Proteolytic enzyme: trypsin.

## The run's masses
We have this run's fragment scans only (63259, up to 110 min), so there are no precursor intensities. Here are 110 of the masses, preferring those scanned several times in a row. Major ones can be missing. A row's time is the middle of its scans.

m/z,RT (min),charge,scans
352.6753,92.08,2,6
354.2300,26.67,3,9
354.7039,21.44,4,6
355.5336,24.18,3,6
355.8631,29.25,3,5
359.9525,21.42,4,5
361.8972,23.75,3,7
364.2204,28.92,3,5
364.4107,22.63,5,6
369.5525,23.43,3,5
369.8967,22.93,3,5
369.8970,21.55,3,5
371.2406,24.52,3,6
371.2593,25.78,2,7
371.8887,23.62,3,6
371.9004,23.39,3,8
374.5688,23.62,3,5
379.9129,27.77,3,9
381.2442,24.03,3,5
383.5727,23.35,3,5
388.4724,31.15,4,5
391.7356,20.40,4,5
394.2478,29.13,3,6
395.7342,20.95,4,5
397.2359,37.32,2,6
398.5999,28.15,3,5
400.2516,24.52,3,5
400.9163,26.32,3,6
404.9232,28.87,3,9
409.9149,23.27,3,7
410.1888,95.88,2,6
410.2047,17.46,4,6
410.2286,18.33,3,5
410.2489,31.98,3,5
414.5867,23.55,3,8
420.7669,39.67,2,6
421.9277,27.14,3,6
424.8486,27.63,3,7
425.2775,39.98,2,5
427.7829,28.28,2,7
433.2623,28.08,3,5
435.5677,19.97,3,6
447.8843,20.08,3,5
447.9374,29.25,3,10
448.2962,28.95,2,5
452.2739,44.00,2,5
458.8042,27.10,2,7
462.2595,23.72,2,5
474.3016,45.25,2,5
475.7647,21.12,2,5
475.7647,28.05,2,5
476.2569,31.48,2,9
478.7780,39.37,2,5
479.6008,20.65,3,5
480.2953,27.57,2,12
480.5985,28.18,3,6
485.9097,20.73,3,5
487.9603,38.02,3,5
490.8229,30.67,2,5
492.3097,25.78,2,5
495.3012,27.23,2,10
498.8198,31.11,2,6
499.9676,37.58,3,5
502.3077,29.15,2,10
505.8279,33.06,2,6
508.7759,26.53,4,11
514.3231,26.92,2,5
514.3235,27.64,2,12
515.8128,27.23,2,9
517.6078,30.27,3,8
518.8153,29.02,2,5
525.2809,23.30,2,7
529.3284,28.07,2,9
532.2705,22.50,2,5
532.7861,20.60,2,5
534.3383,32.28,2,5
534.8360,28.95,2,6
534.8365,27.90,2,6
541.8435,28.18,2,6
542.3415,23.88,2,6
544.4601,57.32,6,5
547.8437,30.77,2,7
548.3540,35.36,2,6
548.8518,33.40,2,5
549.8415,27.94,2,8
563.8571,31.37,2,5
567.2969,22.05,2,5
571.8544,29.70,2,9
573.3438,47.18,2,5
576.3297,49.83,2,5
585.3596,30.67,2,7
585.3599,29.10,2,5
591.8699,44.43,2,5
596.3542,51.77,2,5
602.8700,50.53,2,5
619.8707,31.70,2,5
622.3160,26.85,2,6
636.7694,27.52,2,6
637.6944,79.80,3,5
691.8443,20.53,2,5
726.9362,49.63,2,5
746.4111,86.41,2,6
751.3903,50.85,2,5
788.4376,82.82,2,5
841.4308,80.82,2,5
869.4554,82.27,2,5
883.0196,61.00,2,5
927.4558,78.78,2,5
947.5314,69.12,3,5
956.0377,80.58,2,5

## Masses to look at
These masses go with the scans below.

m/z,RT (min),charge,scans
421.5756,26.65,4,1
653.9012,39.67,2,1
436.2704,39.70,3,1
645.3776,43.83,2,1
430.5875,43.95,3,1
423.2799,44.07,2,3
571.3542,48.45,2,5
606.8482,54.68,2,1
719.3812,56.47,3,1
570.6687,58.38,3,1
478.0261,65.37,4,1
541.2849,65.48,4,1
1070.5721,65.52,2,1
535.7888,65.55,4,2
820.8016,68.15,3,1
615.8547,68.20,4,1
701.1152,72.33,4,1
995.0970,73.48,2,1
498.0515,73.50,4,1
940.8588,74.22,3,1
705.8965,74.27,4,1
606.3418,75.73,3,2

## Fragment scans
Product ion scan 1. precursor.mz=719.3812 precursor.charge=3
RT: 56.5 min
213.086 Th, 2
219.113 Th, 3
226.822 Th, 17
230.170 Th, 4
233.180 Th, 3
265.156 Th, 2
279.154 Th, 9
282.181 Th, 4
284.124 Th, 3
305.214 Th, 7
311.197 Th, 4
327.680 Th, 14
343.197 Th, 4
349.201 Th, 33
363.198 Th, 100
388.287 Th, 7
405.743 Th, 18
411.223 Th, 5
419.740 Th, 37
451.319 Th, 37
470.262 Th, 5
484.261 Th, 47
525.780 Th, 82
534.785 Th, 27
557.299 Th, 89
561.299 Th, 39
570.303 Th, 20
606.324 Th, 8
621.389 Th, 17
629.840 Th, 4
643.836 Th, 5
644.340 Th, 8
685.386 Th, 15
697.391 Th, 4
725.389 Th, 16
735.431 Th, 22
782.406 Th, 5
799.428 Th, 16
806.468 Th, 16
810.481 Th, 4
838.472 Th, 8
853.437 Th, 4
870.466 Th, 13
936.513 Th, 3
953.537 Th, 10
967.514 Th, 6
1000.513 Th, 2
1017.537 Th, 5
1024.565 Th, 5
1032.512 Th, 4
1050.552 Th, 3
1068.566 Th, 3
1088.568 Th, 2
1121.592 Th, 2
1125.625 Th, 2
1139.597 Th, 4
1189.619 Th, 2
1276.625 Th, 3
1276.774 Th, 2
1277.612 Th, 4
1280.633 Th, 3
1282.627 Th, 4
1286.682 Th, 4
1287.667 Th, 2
Proposed sequence: (+304.21)-DHPAIETAFANSM(+15.99)K(+304.21) [0.99]
Peak identities: 451.319: y(1), 685.386: y(3), 343.197: y(3)(2+), 799.428: y(4), 870.466: y(5), 1017.537: y(6), 1088.568: y(7), 1189.619: y(8), 557.299: b(2), 279.154: b(2)(2+), 327.680: b(3)(2+), 725.389: b(4), 363.198: b(4)(2+), 838.472: b(5), 419.740: b(5)(2+), 967.514: b(6), 484.261: b(6)(2+), 1068.566: b(7), 534.785: b(7)(2+), 1139.597: b(8), 570.303: b(8)(2+), 643.836: b(9)(2+), 621.389: y(3)-CH4SO, 311.197: y(3)-CH4SO(2+), 735.431: y(4)-CH4SO, 782.406: y(4)-NH3, 806.468: y(5)-CH4SO, 853.437: y(5)-NH3, 953.537: y(6)-CH4SO, 1000.513: y(6)-NH3, 1125.625: y(8)-CH4SO, 1050.552: b(7)-H2O, 525.780: b(7)-H2O(2+), 1121.592: b(8)-H2O, 561.299: b(8)-H2O(2+), 697.391: a(4), 810.481: a(5), 219.113: AF internal, 282.181: PAI internal, 411.223: PAIE internal, 305.214: intact tag

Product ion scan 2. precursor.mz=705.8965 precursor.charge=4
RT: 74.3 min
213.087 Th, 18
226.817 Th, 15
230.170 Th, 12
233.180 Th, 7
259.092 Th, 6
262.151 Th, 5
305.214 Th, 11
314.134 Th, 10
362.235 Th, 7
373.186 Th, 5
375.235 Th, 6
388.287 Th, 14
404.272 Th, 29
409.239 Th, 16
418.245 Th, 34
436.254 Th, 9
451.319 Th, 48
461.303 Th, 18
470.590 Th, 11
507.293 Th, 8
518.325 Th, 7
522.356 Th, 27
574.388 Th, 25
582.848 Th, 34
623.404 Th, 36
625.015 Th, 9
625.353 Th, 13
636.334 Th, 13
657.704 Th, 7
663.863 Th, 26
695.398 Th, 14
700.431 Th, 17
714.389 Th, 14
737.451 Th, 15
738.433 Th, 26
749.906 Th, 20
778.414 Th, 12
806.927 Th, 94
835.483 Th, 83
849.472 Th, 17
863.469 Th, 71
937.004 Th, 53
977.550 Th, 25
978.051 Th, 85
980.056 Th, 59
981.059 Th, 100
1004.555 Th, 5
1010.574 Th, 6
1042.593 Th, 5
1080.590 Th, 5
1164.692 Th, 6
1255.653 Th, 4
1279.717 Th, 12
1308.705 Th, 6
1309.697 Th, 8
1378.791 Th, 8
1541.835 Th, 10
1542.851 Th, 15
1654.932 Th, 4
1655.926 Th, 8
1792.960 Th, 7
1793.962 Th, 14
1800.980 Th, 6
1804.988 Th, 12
Proposed sequence: (+304.21)-MAEEEK(+304.21)TAGGLFIPDTAK(+304.21) [0.99]
Peak identities: 451.319: y(1), 522.356: y(2), 623.404: y(3), 738.433: y(4), 835.483: y(5), 418.245: y(5)(2+), 436.254: b(1), 507.293: b(2), 636.334: b(3), 663.863: b(6)(2+), 714.389: b(7)(2+), 749.906: b(8)(2+), 778.414: b(9)(2+), 806.927: b(10)(2+), 863.469: b(11)(2+), 937.004: b(12)(2+), 409.239: y(5)-H2O(2+), 1308.705: b(6)-H2O, 1309.697: b(6)-NH3, 213.087: PD internal, 259.092: EE internal, 314.134: PDT internal, 305.214: intact tag
Likely also present: (+304.21)-GVIYVDEIDK(+304.21)ISR, charge 3, m/z 705.75; its peaks: 262.151: y(2), 375.235: y(3), 461.303: b(2), 574.388: b(3), 737.451: b(4), 1080.590: b(7), 1164.692: y(7), 1279.717: y(8), 1378.791: y(9), 1654.932: y(11)

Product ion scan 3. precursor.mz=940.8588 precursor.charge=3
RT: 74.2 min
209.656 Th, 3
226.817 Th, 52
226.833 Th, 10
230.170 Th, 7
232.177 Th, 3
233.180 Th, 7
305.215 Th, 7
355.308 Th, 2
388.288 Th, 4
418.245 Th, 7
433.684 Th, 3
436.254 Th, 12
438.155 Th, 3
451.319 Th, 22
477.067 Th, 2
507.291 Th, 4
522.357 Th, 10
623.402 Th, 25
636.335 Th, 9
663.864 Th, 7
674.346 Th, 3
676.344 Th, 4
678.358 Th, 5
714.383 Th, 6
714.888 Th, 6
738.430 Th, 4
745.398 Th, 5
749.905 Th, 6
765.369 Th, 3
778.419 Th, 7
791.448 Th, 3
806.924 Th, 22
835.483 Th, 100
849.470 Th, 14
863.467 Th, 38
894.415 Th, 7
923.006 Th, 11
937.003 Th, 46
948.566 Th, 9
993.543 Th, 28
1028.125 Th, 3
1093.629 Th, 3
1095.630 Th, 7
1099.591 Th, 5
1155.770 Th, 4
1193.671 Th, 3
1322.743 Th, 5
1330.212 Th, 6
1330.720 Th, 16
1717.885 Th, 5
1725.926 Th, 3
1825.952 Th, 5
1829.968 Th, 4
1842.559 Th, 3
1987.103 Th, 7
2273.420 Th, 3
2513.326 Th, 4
Same neutral mass as scan 2, in a different charge state and at about the same time. The peaks in common include scan 2's b(11)(2+), b(12)(2+), y(1), y(2), y(3), y(4), y(5) and y(5)(2+).
Proposed sequence: (+304.21)-MAEEEK(+304.21)TAGGLFIPDTAK(+304.21) [0.99]
Peak identities: 451.319: y(1), 522.357: y(2), 623.402: y(3), 738.430: y(4), 835.483: y(5), 418.245: y(5)(2+), 948.566: y(6), 1095.630: y(7), 436.254: b(1), 507.291: b(2), 636.335: b(3), 765.369: b(4), 894.415: b(5), 663.864: b(6)(2+), 714.383: b(7)(2+), 749.905: b(8)(2+), 778.419: b(9)(2+), 806.924: b(10)(2+), 1725.926: b(11), 863.467: b(11)(2+), 937.003: b(12)(2+), 993.543: b(13)(2+), 1099.591: b(15)(2+), 305.215: intact tag, 714.888: b(7)(2+) isotope

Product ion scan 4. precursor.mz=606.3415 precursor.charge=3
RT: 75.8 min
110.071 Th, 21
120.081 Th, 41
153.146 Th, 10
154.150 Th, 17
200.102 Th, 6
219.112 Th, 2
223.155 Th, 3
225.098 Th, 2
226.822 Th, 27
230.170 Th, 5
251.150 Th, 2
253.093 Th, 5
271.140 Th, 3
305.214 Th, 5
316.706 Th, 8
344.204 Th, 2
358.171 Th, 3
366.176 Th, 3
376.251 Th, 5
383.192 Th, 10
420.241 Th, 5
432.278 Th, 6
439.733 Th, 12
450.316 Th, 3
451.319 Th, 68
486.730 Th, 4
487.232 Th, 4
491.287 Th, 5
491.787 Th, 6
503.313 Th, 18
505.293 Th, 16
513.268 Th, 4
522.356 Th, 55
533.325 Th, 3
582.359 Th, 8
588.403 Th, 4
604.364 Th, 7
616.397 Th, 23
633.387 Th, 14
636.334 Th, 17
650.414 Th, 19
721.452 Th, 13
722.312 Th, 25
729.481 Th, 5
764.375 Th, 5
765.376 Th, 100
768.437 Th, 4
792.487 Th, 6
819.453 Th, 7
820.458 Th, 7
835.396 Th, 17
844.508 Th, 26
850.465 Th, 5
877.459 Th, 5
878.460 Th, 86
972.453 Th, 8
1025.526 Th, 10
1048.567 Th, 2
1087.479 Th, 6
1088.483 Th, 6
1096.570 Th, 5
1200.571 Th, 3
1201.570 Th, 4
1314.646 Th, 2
Proposed sequence: (+304.21)-AEMELFAAQAK(+304.21) [0.99]
Peak identities: 451.319: y(1), 522.356: y(2), 650.414: y(3), 721.452: y(4), 792.487: y(5), 376.251: b(1), 505.293: b(2), 636.334: b(3), 765.376: b(4), 878.460: b(5), 1025.526: b(6), 1096.570: b(7), 633.387: y(3)-NH3, 850.465: a(5), 200.102: AQ internal, 219.112: FA internal, 271.140: AAQ internal, 120.081: imm F, 305.214: intact tag

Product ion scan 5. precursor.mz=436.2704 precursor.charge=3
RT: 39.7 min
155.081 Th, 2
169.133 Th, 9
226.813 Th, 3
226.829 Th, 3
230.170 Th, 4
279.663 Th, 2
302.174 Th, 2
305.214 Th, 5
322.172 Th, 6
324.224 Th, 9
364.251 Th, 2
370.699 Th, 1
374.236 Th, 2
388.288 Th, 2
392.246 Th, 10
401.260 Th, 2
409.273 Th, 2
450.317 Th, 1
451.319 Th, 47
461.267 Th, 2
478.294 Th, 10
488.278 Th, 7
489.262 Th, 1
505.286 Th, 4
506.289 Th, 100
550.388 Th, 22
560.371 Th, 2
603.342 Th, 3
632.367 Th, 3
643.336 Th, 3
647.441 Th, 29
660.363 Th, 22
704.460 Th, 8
Proposed sequence: (+304.21)-SNPGPVK(+304.21) [0.99]
Peak identities: 451.319: y(1), 550.388: y(2), 647.441: y(3), 324.224: y(3)(2+), 704.460: y(4), 401.260: y(5)(2+), 392.246: b(1), 506.289: b(2), 603.342: b(3), 660.363: b(4), 488.278: b(2)-H2O, 489.262: b(2)-NH3, 643.336: b(4)-NH3, 364.251: a(1), 478.294: a(2), 632.367: a(4), 155.081: PG internal, 305.214: intact tag

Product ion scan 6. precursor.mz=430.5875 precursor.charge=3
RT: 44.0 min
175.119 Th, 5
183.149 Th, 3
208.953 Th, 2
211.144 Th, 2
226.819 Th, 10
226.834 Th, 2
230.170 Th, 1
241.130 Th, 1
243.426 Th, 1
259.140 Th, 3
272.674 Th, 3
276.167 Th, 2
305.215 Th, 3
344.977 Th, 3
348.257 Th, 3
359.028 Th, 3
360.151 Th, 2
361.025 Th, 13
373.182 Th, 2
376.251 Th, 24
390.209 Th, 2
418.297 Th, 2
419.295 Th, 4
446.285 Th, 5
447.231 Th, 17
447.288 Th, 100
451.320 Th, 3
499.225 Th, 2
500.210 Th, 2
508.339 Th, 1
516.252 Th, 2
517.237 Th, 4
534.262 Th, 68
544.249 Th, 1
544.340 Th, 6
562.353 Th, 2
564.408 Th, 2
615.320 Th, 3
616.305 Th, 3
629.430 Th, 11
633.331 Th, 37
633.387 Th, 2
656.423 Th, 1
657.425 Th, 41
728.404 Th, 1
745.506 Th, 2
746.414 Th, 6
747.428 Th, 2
Proposed sequence: (+304.21)-AAPLVSGNTR [0.99]
Peak identities: 175.119: y(1), 276.167: y(2), 390.209: y(3), 447.231: y(4), 534.262: y(5), 633.331: y(6), 746.414: y(7), 376.251: b(1), 447.288: b(2), 544.340: b(3), 657.425: b(4), 259.140: y(2)-NH3, 373.182: y(3)-NH3, 516.252: y(5)-H2O, 517.237: y(5)-NH3, 615.320: y(6)-H2O, 616.305: y(6)-NH3, 728.404: y(7)-H2O, 348.257: a(1), 419.295: a(2), 629.430: a(4), 183.149: PL-CO internal, 211.144: PL internal, 360.151: SGNT internal, 305.215: intact tag

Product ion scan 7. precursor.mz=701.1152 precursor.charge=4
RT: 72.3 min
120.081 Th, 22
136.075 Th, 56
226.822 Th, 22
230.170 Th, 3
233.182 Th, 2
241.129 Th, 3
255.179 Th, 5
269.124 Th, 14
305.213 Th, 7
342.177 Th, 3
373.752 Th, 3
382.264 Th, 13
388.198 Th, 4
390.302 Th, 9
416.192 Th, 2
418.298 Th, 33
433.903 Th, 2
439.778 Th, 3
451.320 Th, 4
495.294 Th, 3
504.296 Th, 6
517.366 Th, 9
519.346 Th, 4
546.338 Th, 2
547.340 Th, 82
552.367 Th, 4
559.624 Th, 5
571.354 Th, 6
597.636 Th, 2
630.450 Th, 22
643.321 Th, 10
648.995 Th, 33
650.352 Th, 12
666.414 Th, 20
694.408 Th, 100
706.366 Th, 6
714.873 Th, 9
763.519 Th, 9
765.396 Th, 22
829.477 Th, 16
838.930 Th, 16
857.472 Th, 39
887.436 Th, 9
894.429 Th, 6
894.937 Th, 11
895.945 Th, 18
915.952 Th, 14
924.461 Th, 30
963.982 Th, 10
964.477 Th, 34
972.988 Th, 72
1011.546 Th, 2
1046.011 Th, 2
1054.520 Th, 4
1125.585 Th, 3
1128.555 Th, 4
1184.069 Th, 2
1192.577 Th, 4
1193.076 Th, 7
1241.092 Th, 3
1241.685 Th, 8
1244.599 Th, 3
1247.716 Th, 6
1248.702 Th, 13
Proposed sequence: (+304.21)-IEFYPGNFTEYEEDRK(+304.21)R [0.99]
Peak identities: 763.519: y(3), 382.264: y(3)(2+), 255.179: y(3)(3+), 439.778: y(4)(2+), 504.296: y(5)(2+), 650.352: y(7)(2+), 433.903: y(7)(3+), 714.873: y(8)(2+), 765.396: y(9)(2+), 838.930: y(10)(2+), 559.624: y(10)(3+), 895.945: y(11)(2+), 597.636: y(11)(3+), 924.461: y(12)(2+), 972.988: y(13)(2+), 648.995: y(13)(3+), 1054.520: y(14)(2+), 1192.577: y(16)(2+), 418.298: b(1), 547.340: b(2), 694.408: b(3), 857.472: b(4), 1011.546: b(6), 1125.585: b(7), 373.752: y(3)-NH3(2+), 495.294: y(5)-H2O(2+), 706.366: y(8)-NH3(2+), 887.436: y(11)-NH3(2+), 915.952: y(12)-NH3(2+), 963.982: y(13)-H2O(2+), 964.477: y(13)-NH3(2+), 1046.011: y(14)-NH3(2+), 1184.069: y(16)-NH3(2+), 390.302: a(1), 519.346: a(2), 666.414: a(3), 829.477: a(4), 269.124: PGN internal, 416.192: PGNF internal, 120.081: imm F, 136.075: imm Y, 305.213: intact tag, 1193.076: y(16)(2+) isotope

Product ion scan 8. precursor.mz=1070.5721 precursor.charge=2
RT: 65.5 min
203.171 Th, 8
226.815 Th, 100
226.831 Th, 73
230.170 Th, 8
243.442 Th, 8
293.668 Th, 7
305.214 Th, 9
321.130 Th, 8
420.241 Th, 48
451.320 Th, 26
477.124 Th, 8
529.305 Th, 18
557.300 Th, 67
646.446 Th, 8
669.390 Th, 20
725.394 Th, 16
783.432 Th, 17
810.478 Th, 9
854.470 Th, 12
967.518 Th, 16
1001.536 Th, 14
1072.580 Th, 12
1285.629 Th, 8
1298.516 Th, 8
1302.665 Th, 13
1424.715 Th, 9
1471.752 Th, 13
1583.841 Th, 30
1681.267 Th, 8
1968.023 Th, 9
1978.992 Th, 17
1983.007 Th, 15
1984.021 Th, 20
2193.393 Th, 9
Relative to scan 1, the neutral mass is about 15.99 Da lighter. Recurring here: scan 1's b(2), b(4), b(6) and y(1). Moved by the same mass: scan 1's y(3) to 669.390, y(4) to 783.432, y(5) to 854.470, y(6) to 1001.536, y(7) to 1072.580.
Proposed sequence: (+304.21)-DHPAIETAFANSMK(+304.21) [0.99]
Peak identities: 451.320: y(1), 669.390: y(3), 783.432: y(4), 854.470: y(5), 1001.536: y(6), 1072.580: y(7), 1302.665: y(9), 1583.841: y(12), 420.241: b(1), 557.300: b(2), 725.394: b(4), 967.518: b(6), 1471.752: b(11), 1285.629: y(9)-NH3, 529.305: a(2), 305.214: intact tag

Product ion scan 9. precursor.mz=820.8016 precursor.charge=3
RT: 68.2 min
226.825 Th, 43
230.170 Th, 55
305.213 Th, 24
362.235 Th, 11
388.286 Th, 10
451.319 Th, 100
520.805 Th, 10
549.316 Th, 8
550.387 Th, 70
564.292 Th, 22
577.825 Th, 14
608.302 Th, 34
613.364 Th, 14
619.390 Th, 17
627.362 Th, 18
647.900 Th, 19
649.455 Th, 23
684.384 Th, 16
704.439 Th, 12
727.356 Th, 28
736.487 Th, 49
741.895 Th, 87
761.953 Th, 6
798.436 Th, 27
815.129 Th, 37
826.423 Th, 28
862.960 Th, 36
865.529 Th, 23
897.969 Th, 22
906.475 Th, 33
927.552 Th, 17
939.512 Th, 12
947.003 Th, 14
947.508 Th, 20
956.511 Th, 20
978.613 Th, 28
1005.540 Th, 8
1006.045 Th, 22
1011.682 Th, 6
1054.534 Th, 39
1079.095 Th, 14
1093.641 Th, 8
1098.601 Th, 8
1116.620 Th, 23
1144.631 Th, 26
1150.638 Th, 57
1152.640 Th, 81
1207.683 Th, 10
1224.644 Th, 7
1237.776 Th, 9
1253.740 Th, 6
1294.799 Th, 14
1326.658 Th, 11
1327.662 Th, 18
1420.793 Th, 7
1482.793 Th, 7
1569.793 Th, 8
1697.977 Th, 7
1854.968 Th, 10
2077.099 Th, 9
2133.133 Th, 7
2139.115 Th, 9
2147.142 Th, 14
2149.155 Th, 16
Proposed sequence: (+304.21)-GMDK(+304.21)GGVNDLESVVK(+304.21) [0.99]
Peak identities: 451.319: y(1), 550.387: y(2), 649.455: y(3), 736.487: y(4), 865.529: y(5), 978.613: y(6), 1093.641: y(7), 1207.683: y(8), 1420.793: y(11), 362.235: b(1), 608.302: b(3), 520.805: b(4)(2+), 549.316: b(5)(2+), 577.825: b(6)(2+), 627.362: b(7)(2+), 684.384: b(8)(2+), 1482.793: b(9), 741.895: b(9)(2+), 798.436: b(10)(2+), 862.960: b(11)(2+), 906.475: b(12)(2+), 1005.540: b(14)(2+), 897.969: b(12)-NH3(2+), 947.003: b(13)-H2O(2+), 815.129: precursor-NH3(3+), 305.213: intact tag, 947.508: b(13)-H2O(2+) isotope

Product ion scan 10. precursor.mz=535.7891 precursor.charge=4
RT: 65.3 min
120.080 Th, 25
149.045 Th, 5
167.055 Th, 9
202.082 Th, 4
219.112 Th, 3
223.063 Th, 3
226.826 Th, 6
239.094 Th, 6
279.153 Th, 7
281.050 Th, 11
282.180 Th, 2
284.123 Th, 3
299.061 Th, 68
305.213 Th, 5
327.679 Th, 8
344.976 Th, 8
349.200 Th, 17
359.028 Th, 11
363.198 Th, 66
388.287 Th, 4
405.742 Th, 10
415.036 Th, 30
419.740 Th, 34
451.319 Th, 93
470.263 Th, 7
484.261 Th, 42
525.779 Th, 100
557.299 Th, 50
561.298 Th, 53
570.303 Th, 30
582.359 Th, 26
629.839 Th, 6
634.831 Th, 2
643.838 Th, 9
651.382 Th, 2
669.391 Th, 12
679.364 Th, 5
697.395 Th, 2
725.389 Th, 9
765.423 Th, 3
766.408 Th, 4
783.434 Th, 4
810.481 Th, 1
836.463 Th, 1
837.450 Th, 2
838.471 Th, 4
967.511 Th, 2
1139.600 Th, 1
The same neutral mass as scan 8, at another charge and at about the same time. Shared peaks include that scan's b(2), b(4), b(6), y(1), y(3) and y(4).
Proposed sequence: (+304.21)-DHPAIETAFANSMK(+304.21) [0.99]
Peak identities: 451.319: y(1), 582.359: y(2), 669.391: y(3), 783.434: y(4), 557.299: b(2), 279.153: b(2)(2+), 327.679: b(3)(2+), 725.389: b(4), 363.198: b(4)(2+), 838.471: b(5), 419.740: b(5)(2+), 967.511: b(6), 484.261: b(6)(2+), 1139.600: b(8), 570.303: b(8)(2+), 643.838: b(9)(2+), 651.382: y(3)-H2O, 765.423: y(4)-H2O, 766.408: y(4)-NH3, 836.463: y(5)-H2O, 837.450: y(5)-NH3, 525.779: b(7)-H2O(2+), 561.298: b(8)-H2O(2+), 634.831: b(9)-H2O(2+), 697.395: a(4), 810.481: a(5), 202.082: NS internal, 219.112: AF internal, 282.180: PAI internal, 120.080: imm F, 305.213: intact tag

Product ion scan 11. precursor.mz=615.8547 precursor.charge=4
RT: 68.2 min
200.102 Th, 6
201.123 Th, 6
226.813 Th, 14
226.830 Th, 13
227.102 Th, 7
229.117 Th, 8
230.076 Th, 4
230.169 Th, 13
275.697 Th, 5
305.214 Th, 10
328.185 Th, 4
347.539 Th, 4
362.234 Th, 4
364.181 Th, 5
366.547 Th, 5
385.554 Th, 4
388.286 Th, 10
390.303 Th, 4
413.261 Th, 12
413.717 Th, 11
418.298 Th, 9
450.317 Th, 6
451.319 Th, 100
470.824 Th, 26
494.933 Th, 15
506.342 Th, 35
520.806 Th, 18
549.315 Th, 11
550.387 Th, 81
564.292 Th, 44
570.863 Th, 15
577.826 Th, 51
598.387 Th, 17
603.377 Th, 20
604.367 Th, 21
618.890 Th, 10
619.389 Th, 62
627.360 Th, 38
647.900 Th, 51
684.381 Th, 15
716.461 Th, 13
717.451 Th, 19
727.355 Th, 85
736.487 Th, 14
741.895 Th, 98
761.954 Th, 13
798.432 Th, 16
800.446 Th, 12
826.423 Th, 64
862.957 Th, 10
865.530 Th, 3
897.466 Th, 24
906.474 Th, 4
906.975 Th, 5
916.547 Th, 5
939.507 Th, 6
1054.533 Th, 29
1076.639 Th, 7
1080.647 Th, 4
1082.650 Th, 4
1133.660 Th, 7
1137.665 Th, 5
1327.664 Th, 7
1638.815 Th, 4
Same neutral mass as scan 9, at another charge and at about the same time. Shared peaks include that scan's b(9)(2+), b(10)(2+), b(11)(2+), b(12)(2+), y(1), y(2), y(4) and y(5).
Proposed sequence: (+304.21)-GMDK(+304.21)GGVNDLESVVK(+304.21) [0.99]
Peak identities: 451.319: y(1), 550.387: y(2), 275.697: y(2)(2+), 736.487: y(4), 865.530: y(5), 362.234: b(1), 520.806: b(4)(2+), 549.315: b(5)(2+), 577.826: b(6)(2+), 627.360: b(7)(2+), 684.381: b(8)(2+), 741.895: b(9)(2+), 798.432: b(10)(2+), 862.957: b(11)(2+), 906.474: b(12)(2+), 897.466: b(12)-H2O(2+), 305.214: intact tag, 906.975: b(12)(2+) isotope

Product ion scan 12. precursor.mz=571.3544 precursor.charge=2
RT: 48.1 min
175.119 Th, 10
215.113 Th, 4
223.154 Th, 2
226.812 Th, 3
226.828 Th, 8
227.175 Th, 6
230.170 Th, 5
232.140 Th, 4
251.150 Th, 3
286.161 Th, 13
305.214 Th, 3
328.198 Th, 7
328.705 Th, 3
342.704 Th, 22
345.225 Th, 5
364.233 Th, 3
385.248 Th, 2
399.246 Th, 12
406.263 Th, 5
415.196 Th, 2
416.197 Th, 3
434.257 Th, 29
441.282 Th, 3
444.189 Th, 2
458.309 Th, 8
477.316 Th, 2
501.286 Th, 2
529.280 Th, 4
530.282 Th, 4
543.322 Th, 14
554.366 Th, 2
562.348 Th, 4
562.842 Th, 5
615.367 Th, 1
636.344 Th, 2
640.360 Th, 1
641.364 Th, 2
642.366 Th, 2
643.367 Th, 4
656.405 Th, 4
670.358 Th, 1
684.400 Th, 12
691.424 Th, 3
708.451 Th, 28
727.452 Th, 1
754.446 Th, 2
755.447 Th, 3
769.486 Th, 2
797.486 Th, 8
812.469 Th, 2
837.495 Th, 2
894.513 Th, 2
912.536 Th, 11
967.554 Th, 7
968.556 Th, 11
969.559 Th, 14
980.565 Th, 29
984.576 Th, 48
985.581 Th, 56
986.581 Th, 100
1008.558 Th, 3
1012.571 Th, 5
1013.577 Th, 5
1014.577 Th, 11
Proposed sequence: (+304.21)-EHILLGR [0.95]
Peak identities: 175.119: y(1), 232.140: y(2), 345.225: y(3), 458.309: y(4), 708.451: y(6), 434.257: b(1), 684.400: b(3), 797.486: b(4), 399.246: b(4)(2+), 215.113: y(2)-NH3, 328.198: y(3)-NH3, 441.282: y(4)-NH3, 554.366: y(5)-NH3, 691.424: y(6)-NH3, 406.263: a(1), 543.322: a(2), 656.405: a(3), 769.486: a(4), 562.348: precursor-H2O(2+), 562.842: precursor-NH3(2+), 364.233: HIL internal, 477.316: HILL internal, 305.214: intact tag

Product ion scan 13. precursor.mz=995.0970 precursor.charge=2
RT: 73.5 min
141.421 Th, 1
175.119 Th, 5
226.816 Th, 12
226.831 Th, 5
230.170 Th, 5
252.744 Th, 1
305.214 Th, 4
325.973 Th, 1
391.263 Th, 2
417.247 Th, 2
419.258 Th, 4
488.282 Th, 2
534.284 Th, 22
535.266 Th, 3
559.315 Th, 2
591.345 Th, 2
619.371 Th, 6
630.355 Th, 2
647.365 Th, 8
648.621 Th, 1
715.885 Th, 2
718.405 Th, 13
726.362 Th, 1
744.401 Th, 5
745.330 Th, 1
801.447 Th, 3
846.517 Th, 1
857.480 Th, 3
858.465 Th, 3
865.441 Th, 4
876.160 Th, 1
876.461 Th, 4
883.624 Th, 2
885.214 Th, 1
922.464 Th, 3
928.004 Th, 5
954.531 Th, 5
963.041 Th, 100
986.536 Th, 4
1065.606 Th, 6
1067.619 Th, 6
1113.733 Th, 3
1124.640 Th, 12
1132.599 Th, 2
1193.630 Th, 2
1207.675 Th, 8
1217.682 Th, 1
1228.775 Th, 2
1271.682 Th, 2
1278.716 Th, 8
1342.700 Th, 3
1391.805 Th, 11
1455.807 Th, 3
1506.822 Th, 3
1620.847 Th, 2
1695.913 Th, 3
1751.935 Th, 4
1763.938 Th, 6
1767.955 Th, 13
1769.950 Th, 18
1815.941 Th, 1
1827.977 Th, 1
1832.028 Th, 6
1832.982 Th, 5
Proposed sequence: (+304.21)-DDIIDVMK(+304.21)K(+304.21) [0.90]
Peak identities: 883.624: y(2), 1113.733: y(4), 1228.775: y(5), 535.266: b(2), 876.461: b(5), 858.465: b(5)-H2O, 305.214: intact tag
Likely also present: (+304.21)-NDIAM(+15.99)GPLINAAALER, charge 2, m/z 995.04; its peaks: 175.119: y(1), 417.247: y(3), 488.282: y(4), 534.284: b(2), 630.355: y(6), 647.365: b(3), 718.405: b(4), 744.401: y(7), 857.480: y(8), 865.441: b(5), 922.464: b(6), 1067.619: y(10), 1124.640: y(11), 1132.599: b(8), 1271.682: y(12), 1455.807: y(14)

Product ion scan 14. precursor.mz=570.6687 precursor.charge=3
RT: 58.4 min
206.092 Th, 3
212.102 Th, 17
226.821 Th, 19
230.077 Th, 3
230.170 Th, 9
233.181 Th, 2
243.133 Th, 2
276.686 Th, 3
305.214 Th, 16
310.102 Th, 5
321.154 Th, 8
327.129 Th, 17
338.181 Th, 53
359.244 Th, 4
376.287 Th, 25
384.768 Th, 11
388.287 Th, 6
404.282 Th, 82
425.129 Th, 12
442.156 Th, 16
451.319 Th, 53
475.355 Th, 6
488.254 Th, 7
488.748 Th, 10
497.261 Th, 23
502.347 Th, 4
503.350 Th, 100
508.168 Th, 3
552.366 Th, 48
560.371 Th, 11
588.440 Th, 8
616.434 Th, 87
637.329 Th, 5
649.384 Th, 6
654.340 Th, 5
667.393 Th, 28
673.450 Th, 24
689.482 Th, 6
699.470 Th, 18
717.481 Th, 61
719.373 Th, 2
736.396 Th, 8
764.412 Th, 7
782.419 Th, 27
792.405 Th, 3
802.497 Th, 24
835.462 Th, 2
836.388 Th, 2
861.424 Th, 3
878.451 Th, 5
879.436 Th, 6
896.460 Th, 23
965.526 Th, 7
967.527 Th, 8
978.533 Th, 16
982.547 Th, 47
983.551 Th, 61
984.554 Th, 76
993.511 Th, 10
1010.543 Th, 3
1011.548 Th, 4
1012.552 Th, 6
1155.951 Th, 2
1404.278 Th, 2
Proposed sequence: (+304.21)-VVLTPNDDTK(+304.21) [0.99]
Peak identities: 451.319: y(1), 552.366: y(2), 276.686: y(2)(2+), 667.393: y(3), 782.419: y(4), 896.460: y(5), 993.511: y(6), 497.261: y(6)(2+), 404.282: b(1), 503.350: b(2), 616.434: b(3), 717.481: b(4), 649.384: y(3)-H2O, 764.412: y(4)-H2O, 878.451: y(5)-H2O, 879.436: y(5)-NH3, 488.254: y(6)-H2O(2+), 488.748: y(6)-NH3(2+), 699.470: b(4)-H2O, 376.287: a(1), 475.355: a(2), 588.440: a(3), 689.482: a(4), 212.102: PN internal, 230.077: ND internal, 327.129: PND internal, 442.156: PNDD internal, 305.214: intact tag
Likely also present: (+304.21)-VVGLEYR, charge 2, m/z 570.34; its peaks: 338.181: y(2), 560.371: b(3), 637.329: y(5), 673.450: b(4), 736.396: y(6), 802.497: b(5)

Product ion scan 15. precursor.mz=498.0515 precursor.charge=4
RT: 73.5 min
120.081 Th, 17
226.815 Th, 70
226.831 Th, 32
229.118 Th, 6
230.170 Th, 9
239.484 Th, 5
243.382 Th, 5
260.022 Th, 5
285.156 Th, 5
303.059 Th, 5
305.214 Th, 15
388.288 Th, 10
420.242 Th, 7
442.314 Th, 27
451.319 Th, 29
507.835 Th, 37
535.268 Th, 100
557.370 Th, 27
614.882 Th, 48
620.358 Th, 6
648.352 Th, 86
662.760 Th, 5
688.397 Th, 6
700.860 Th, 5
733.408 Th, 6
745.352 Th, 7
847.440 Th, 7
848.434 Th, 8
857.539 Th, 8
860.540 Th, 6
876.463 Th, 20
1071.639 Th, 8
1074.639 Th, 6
Proposed sequence: (+304.21)-DDIIDVMK(+304.21)K(+304.21) [0.99]
Peak identities: 451.319: y(1), 442.314: y(2)(2+), 507.835: y(3)(2+), 557.370: y(4)(2+), 614.882: y(5)(2+), 420.242: b(1), 535.268: b(2), 648.352: b(3), 876.463: b(5), 620.358: a(3), 229.118: DI internal, 305.214: intact tag

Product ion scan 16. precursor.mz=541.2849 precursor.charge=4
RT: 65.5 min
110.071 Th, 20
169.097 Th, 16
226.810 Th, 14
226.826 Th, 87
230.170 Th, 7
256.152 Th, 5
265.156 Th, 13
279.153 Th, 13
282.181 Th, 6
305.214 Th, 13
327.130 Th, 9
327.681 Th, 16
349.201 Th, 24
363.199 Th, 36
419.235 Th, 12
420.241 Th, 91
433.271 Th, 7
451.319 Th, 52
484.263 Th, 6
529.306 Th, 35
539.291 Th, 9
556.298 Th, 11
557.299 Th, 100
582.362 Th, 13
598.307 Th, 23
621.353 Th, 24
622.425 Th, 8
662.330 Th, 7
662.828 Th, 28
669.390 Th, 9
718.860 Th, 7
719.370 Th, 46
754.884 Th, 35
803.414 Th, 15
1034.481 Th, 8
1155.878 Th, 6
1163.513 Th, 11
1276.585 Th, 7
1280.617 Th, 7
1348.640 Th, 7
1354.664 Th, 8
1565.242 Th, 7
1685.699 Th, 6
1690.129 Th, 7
Proposed sequence: not identified

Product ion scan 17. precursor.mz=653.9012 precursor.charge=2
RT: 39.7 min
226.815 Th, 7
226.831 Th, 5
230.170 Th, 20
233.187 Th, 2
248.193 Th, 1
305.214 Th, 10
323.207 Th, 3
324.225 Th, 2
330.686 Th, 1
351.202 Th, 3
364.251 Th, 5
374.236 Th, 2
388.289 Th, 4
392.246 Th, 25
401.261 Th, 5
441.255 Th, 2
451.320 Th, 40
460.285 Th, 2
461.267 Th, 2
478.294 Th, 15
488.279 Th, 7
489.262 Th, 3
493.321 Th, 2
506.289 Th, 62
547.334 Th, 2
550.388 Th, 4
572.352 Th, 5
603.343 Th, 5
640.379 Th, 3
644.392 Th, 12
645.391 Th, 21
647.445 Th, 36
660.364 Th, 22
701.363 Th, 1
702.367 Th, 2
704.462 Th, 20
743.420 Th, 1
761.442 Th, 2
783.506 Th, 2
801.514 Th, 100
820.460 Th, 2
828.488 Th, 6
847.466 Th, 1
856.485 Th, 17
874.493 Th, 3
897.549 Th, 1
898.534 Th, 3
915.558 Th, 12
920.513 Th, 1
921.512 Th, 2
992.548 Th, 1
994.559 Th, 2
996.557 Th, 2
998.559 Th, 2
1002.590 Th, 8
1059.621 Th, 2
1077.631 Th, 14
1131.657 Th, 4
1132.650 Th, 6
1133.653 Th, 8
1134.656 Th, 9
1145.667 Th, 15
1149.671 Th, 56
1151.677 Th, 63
Same neutral mass as scan 5, in a different charge state and at about the same time. Shared peaks include that scan's b(2), b(3), b(4), y(1), y(2), y(3), y(4) and y(5)(2+).
Proposed sequence: (+304.21)-SNPGPVK(+304.21) [0.99]
Peak identities: 451.320: y(1), 550.388: y(2), 647.445: y(3), 704.462: y(4), 801.514: y(5), 401.261: y(5)(2+), 915.558: y(6), 392.246: b(1), 506.289: b(2), 603.343: b(3), 660.364: b(4), 856.485: b(6), 898.534: y(6)-NH3, 488.279: b(2)-H2O, 489.262: b(2)-NH3, 364.251: a(1), 478.294: a(2), 828.488: a(6), 645.391: precursor-NH3(2+), 351.202: PGPV internal, 305.214: intact tag

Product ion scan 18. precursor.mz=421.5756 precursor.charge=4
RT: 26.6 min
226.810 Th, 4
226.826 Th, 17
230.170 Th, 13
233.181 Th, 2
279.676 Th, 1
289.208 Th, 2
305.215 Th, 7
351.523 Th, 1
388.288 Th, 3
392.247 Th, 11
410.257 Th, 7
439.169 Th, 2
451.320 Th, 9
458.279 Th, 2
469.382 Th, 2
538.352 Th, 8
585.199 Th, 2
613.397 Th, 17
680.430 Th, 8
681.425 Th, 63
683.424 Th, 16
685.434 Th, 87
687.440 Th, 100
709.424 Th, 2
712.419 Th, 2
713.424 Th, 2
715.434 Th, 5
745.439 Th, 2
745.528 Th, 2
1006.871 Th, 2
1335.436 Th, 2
Proposed sequence: no peptide assigned

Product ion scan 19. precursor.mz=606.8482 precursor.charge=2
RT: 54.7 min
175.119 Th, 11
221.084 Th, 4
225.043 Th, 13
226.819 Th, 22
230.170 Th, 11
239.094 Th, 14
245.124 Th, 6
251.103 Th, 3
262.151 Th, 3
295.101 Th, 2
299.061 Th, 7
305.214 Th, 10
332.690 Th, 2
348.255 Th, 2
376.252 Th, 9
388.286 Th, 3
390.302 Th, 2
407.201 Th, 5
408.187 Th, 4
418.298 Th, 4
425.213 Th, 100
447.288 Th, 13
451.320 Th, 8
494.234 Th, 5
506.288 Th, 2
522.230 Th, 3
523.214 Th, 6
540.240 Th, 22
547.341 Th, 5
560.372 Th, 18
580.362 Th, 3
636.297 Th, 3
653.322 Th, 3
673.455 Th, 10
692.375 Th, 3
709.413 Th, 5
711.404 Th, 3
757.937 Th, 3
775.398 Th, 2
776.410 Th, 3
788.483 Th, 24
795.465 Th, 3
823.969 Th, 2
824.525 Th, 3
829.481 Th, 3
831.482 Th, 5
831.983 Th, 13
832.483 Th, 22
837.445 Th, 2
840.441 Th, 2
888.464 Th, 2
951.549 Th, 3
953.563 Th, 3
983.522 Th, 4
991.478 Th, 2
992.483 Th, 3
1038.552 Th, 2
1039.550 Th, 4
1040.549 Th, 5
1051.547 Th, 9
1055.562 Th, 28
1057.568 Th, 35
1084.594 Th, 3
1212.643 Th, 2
Proposed sequence: (+304.21)-AAILN(+0.98)YSR [0.99]
Peak identities: 175.119: y(1), 262.151: y(2), 425.213: y(3), 540.240: y(4), 653.322: y(5), 837.445: y(7), 376.252: b(1), 447.288: b(2), 560.372: b(3), 673.455: b(4), 788.483: b(5), 951.549: b(6), 245.124: y(2)-NH3, 407.201: y(3)-H2O, 408.187: y(3)-NH3, 522.230: y(4)-H2O, 523.214: y(4)-NH3, 636.297: y(5)-NH3, 348.255: a(1), 251.103: YS internal, 305.214: intact tag

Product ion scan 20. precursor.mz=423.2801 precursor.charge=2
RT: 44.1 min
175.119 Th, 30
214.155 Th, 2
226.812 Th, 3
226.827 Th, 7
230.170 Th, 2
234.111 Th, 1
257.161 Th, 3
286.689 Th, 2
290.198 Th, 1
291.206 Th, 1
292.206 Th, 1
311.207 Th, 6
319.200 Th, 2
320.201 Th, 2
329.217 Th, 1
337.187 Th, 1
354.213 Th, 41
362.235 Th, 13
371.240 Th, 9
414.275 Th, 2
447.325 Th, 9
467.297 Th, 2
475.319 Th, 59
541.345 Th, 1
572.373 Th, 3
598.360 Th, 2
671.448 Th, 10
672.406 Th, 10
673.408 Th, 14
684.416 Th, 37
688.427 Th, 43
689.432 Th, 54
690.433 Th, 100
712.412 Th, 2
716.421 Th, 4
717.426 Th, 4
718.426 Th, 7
Proposed sequence: no peptide assigned

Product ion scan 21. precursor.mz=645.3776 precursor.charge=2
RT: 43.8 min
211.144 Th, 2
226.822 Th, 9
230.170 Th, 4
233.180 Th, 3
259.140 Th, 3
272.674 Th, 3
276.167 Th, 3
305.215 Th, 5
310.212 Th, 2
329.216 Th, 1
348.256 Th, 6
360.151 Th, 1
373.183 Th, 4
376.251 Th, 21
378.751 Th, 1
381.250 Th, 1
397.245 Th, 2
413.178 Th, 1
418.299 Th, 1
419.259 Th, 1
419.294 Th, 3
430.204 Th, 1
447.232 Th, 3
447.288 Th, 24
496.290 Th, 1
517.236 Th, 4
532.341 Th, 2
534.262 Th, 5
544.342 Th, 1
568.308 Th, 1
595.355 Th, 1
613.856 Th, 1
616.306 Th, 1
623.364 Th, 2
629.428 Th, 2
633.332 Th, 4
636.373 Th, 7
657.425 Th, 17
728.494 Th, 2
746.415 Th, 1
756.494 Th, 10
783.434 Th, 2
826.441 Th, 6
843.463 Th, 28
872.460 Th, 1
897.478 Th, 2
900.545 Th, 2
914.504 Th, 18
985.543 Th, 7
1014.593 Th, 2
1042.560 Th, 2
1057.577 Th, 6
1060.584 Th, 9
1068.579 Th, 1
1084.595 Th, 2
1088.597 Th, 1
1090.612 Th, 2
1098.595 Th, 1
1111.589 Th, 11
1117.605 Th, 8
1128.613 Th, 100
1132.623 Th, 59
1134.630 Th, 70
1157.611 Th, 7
The same neutral mass as scan 6, at another charge and at about the same time. Shared peaks include scan 6's b(2), b(3), b(4), y(2), y(4), y(5), y(6) and y(7).
Proposed sequence: (+304.21)-AAPLVSGNTR [0.99]
Peak identities: 276.167: y(2), 447.232: y(4), 534.262: y(5), 633.332: y(6), 746.415: y(7), 843.463: y(8), 914.504: y(9), 376.251: b(1), 447.288: b(2), 544.342: b(3), 657.425: b(4), 756.494: b(5), 900.545: b(7), 1014.593: b(8), 259.140: y(2)-NH3, 373.183: y(3)-NH3, 430.204: y(4)-NH3, 517.236: y(5)-NH3, 616.306: y(6)-NH3, 826.441: y(8)-NH3, 897.478: y(9)-NH3, 348.256: a(1), 419.294: a(2), 629.428: a(4), 728.494: a(5), 636.373: precursor-H2O(2+), 310.212: PLV internal, 360.151: SGNT internal, 381.250: APLV internal, 397.245: PLVS internal, 568.308: PLVSGN internal, 305.215: intact tag

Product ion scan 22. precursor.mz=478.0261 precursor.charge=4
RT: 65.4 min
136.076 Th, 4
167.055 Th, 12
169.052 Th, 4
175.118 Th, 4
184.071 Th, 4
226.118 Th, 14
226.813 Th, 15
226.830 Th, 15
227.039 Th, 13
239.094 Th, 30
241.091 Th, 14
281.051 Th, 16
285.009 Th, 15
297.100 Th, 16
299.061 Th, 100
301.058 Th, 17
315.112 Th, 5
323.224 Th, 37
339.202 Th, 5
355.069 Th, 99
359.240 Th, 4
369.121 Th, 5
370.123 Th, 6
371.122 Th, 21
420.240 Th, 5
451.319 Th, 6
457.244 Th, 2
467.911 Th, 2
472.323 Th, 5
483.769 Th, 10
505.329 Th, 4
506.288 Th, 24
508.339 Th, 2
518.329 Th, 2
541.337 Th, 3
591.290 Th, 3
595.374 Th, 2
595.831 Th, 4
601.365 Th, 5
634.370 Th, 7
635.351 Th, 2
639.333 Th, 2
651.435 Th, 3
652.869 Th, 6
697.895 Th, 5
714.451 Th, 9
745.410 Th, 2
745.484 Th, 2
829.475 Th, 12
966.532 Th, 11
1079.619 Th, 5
Proposed sequence: (+304.21)-NSVPQIHDIELAIR [0.90]; or (+304.21)-NSVPQLHDIEIAIR [0.05]
Peak identities (first sequence): 175.118: y(1), 359.240: y(3), 472.323: y(4), 601.365: y(5), 714.451: y(6), 829.475: y(7), 966.532: y(8), 483.769: y(8)(2+), 1079.619: y(9), 652.869: y(11)(2+), 506.288: b(2), 595.831: y(10)-NH3(2+)

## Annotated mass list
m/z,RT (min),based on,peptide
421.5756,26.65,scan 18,unassigned
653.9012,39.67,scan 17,(+304.21)-SNPGPVK(+304.21)
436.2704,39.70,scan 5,(+304.21)-SNPGPVK(+304.21)
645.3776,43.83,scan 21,(+304.21)-AAPLVSGNTR
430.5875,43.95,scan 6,(+304.21)-AAPLVSGNTR
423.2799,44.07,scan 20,unassigned
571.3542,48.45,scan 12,(+304.21)-EHILLGR
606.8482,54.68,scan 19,(+304.21)-AAILN(+0.98)YSR
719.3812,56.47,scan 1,(+304.21)-DHPAIETAFANSM(+15.99)K(+304.21)
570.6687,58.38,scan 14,(+304.21)-VVLTPNDDTK(+304.21)
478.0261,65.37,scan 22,(+304.21)-NSVPQIHDIELAIR
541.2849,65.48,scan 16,unassigned
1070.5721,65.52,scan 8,(+304.21)-DHPAIETAFANSMK(+304.21)
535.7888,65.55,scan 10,(+304.21)-DHPAIETAFANSMK(+304.21)
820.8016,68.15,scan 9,(+304.21)-GMDK(+304.21)GGVNDLESVVK(+304.21)
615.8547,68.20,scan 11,(+304.21)-GMDK(+304.21)GGVNDLESVVK(+304.21)
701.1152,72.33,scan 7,(+304.21)-IEFYPGNFTEYEEDRK(+304.21)R
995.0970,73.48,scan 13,(+304.21)-DDIIDVMK(+304.21)K(+304.21)
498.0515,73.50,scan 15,(+304.21)-DDIIDVMK(+304.21)K(+304.21)
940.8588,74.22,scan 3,(+304.21)-MAEEEK(+304.21)TAGGLFIPDTAK(+304.21)
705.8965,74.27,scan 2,(+304.21)-MAEEEK(+304.21)TAGGLFIPDTAK(+304.21)
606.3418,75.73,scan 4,(+304.21)-AEMELFAAQAK(+304.21)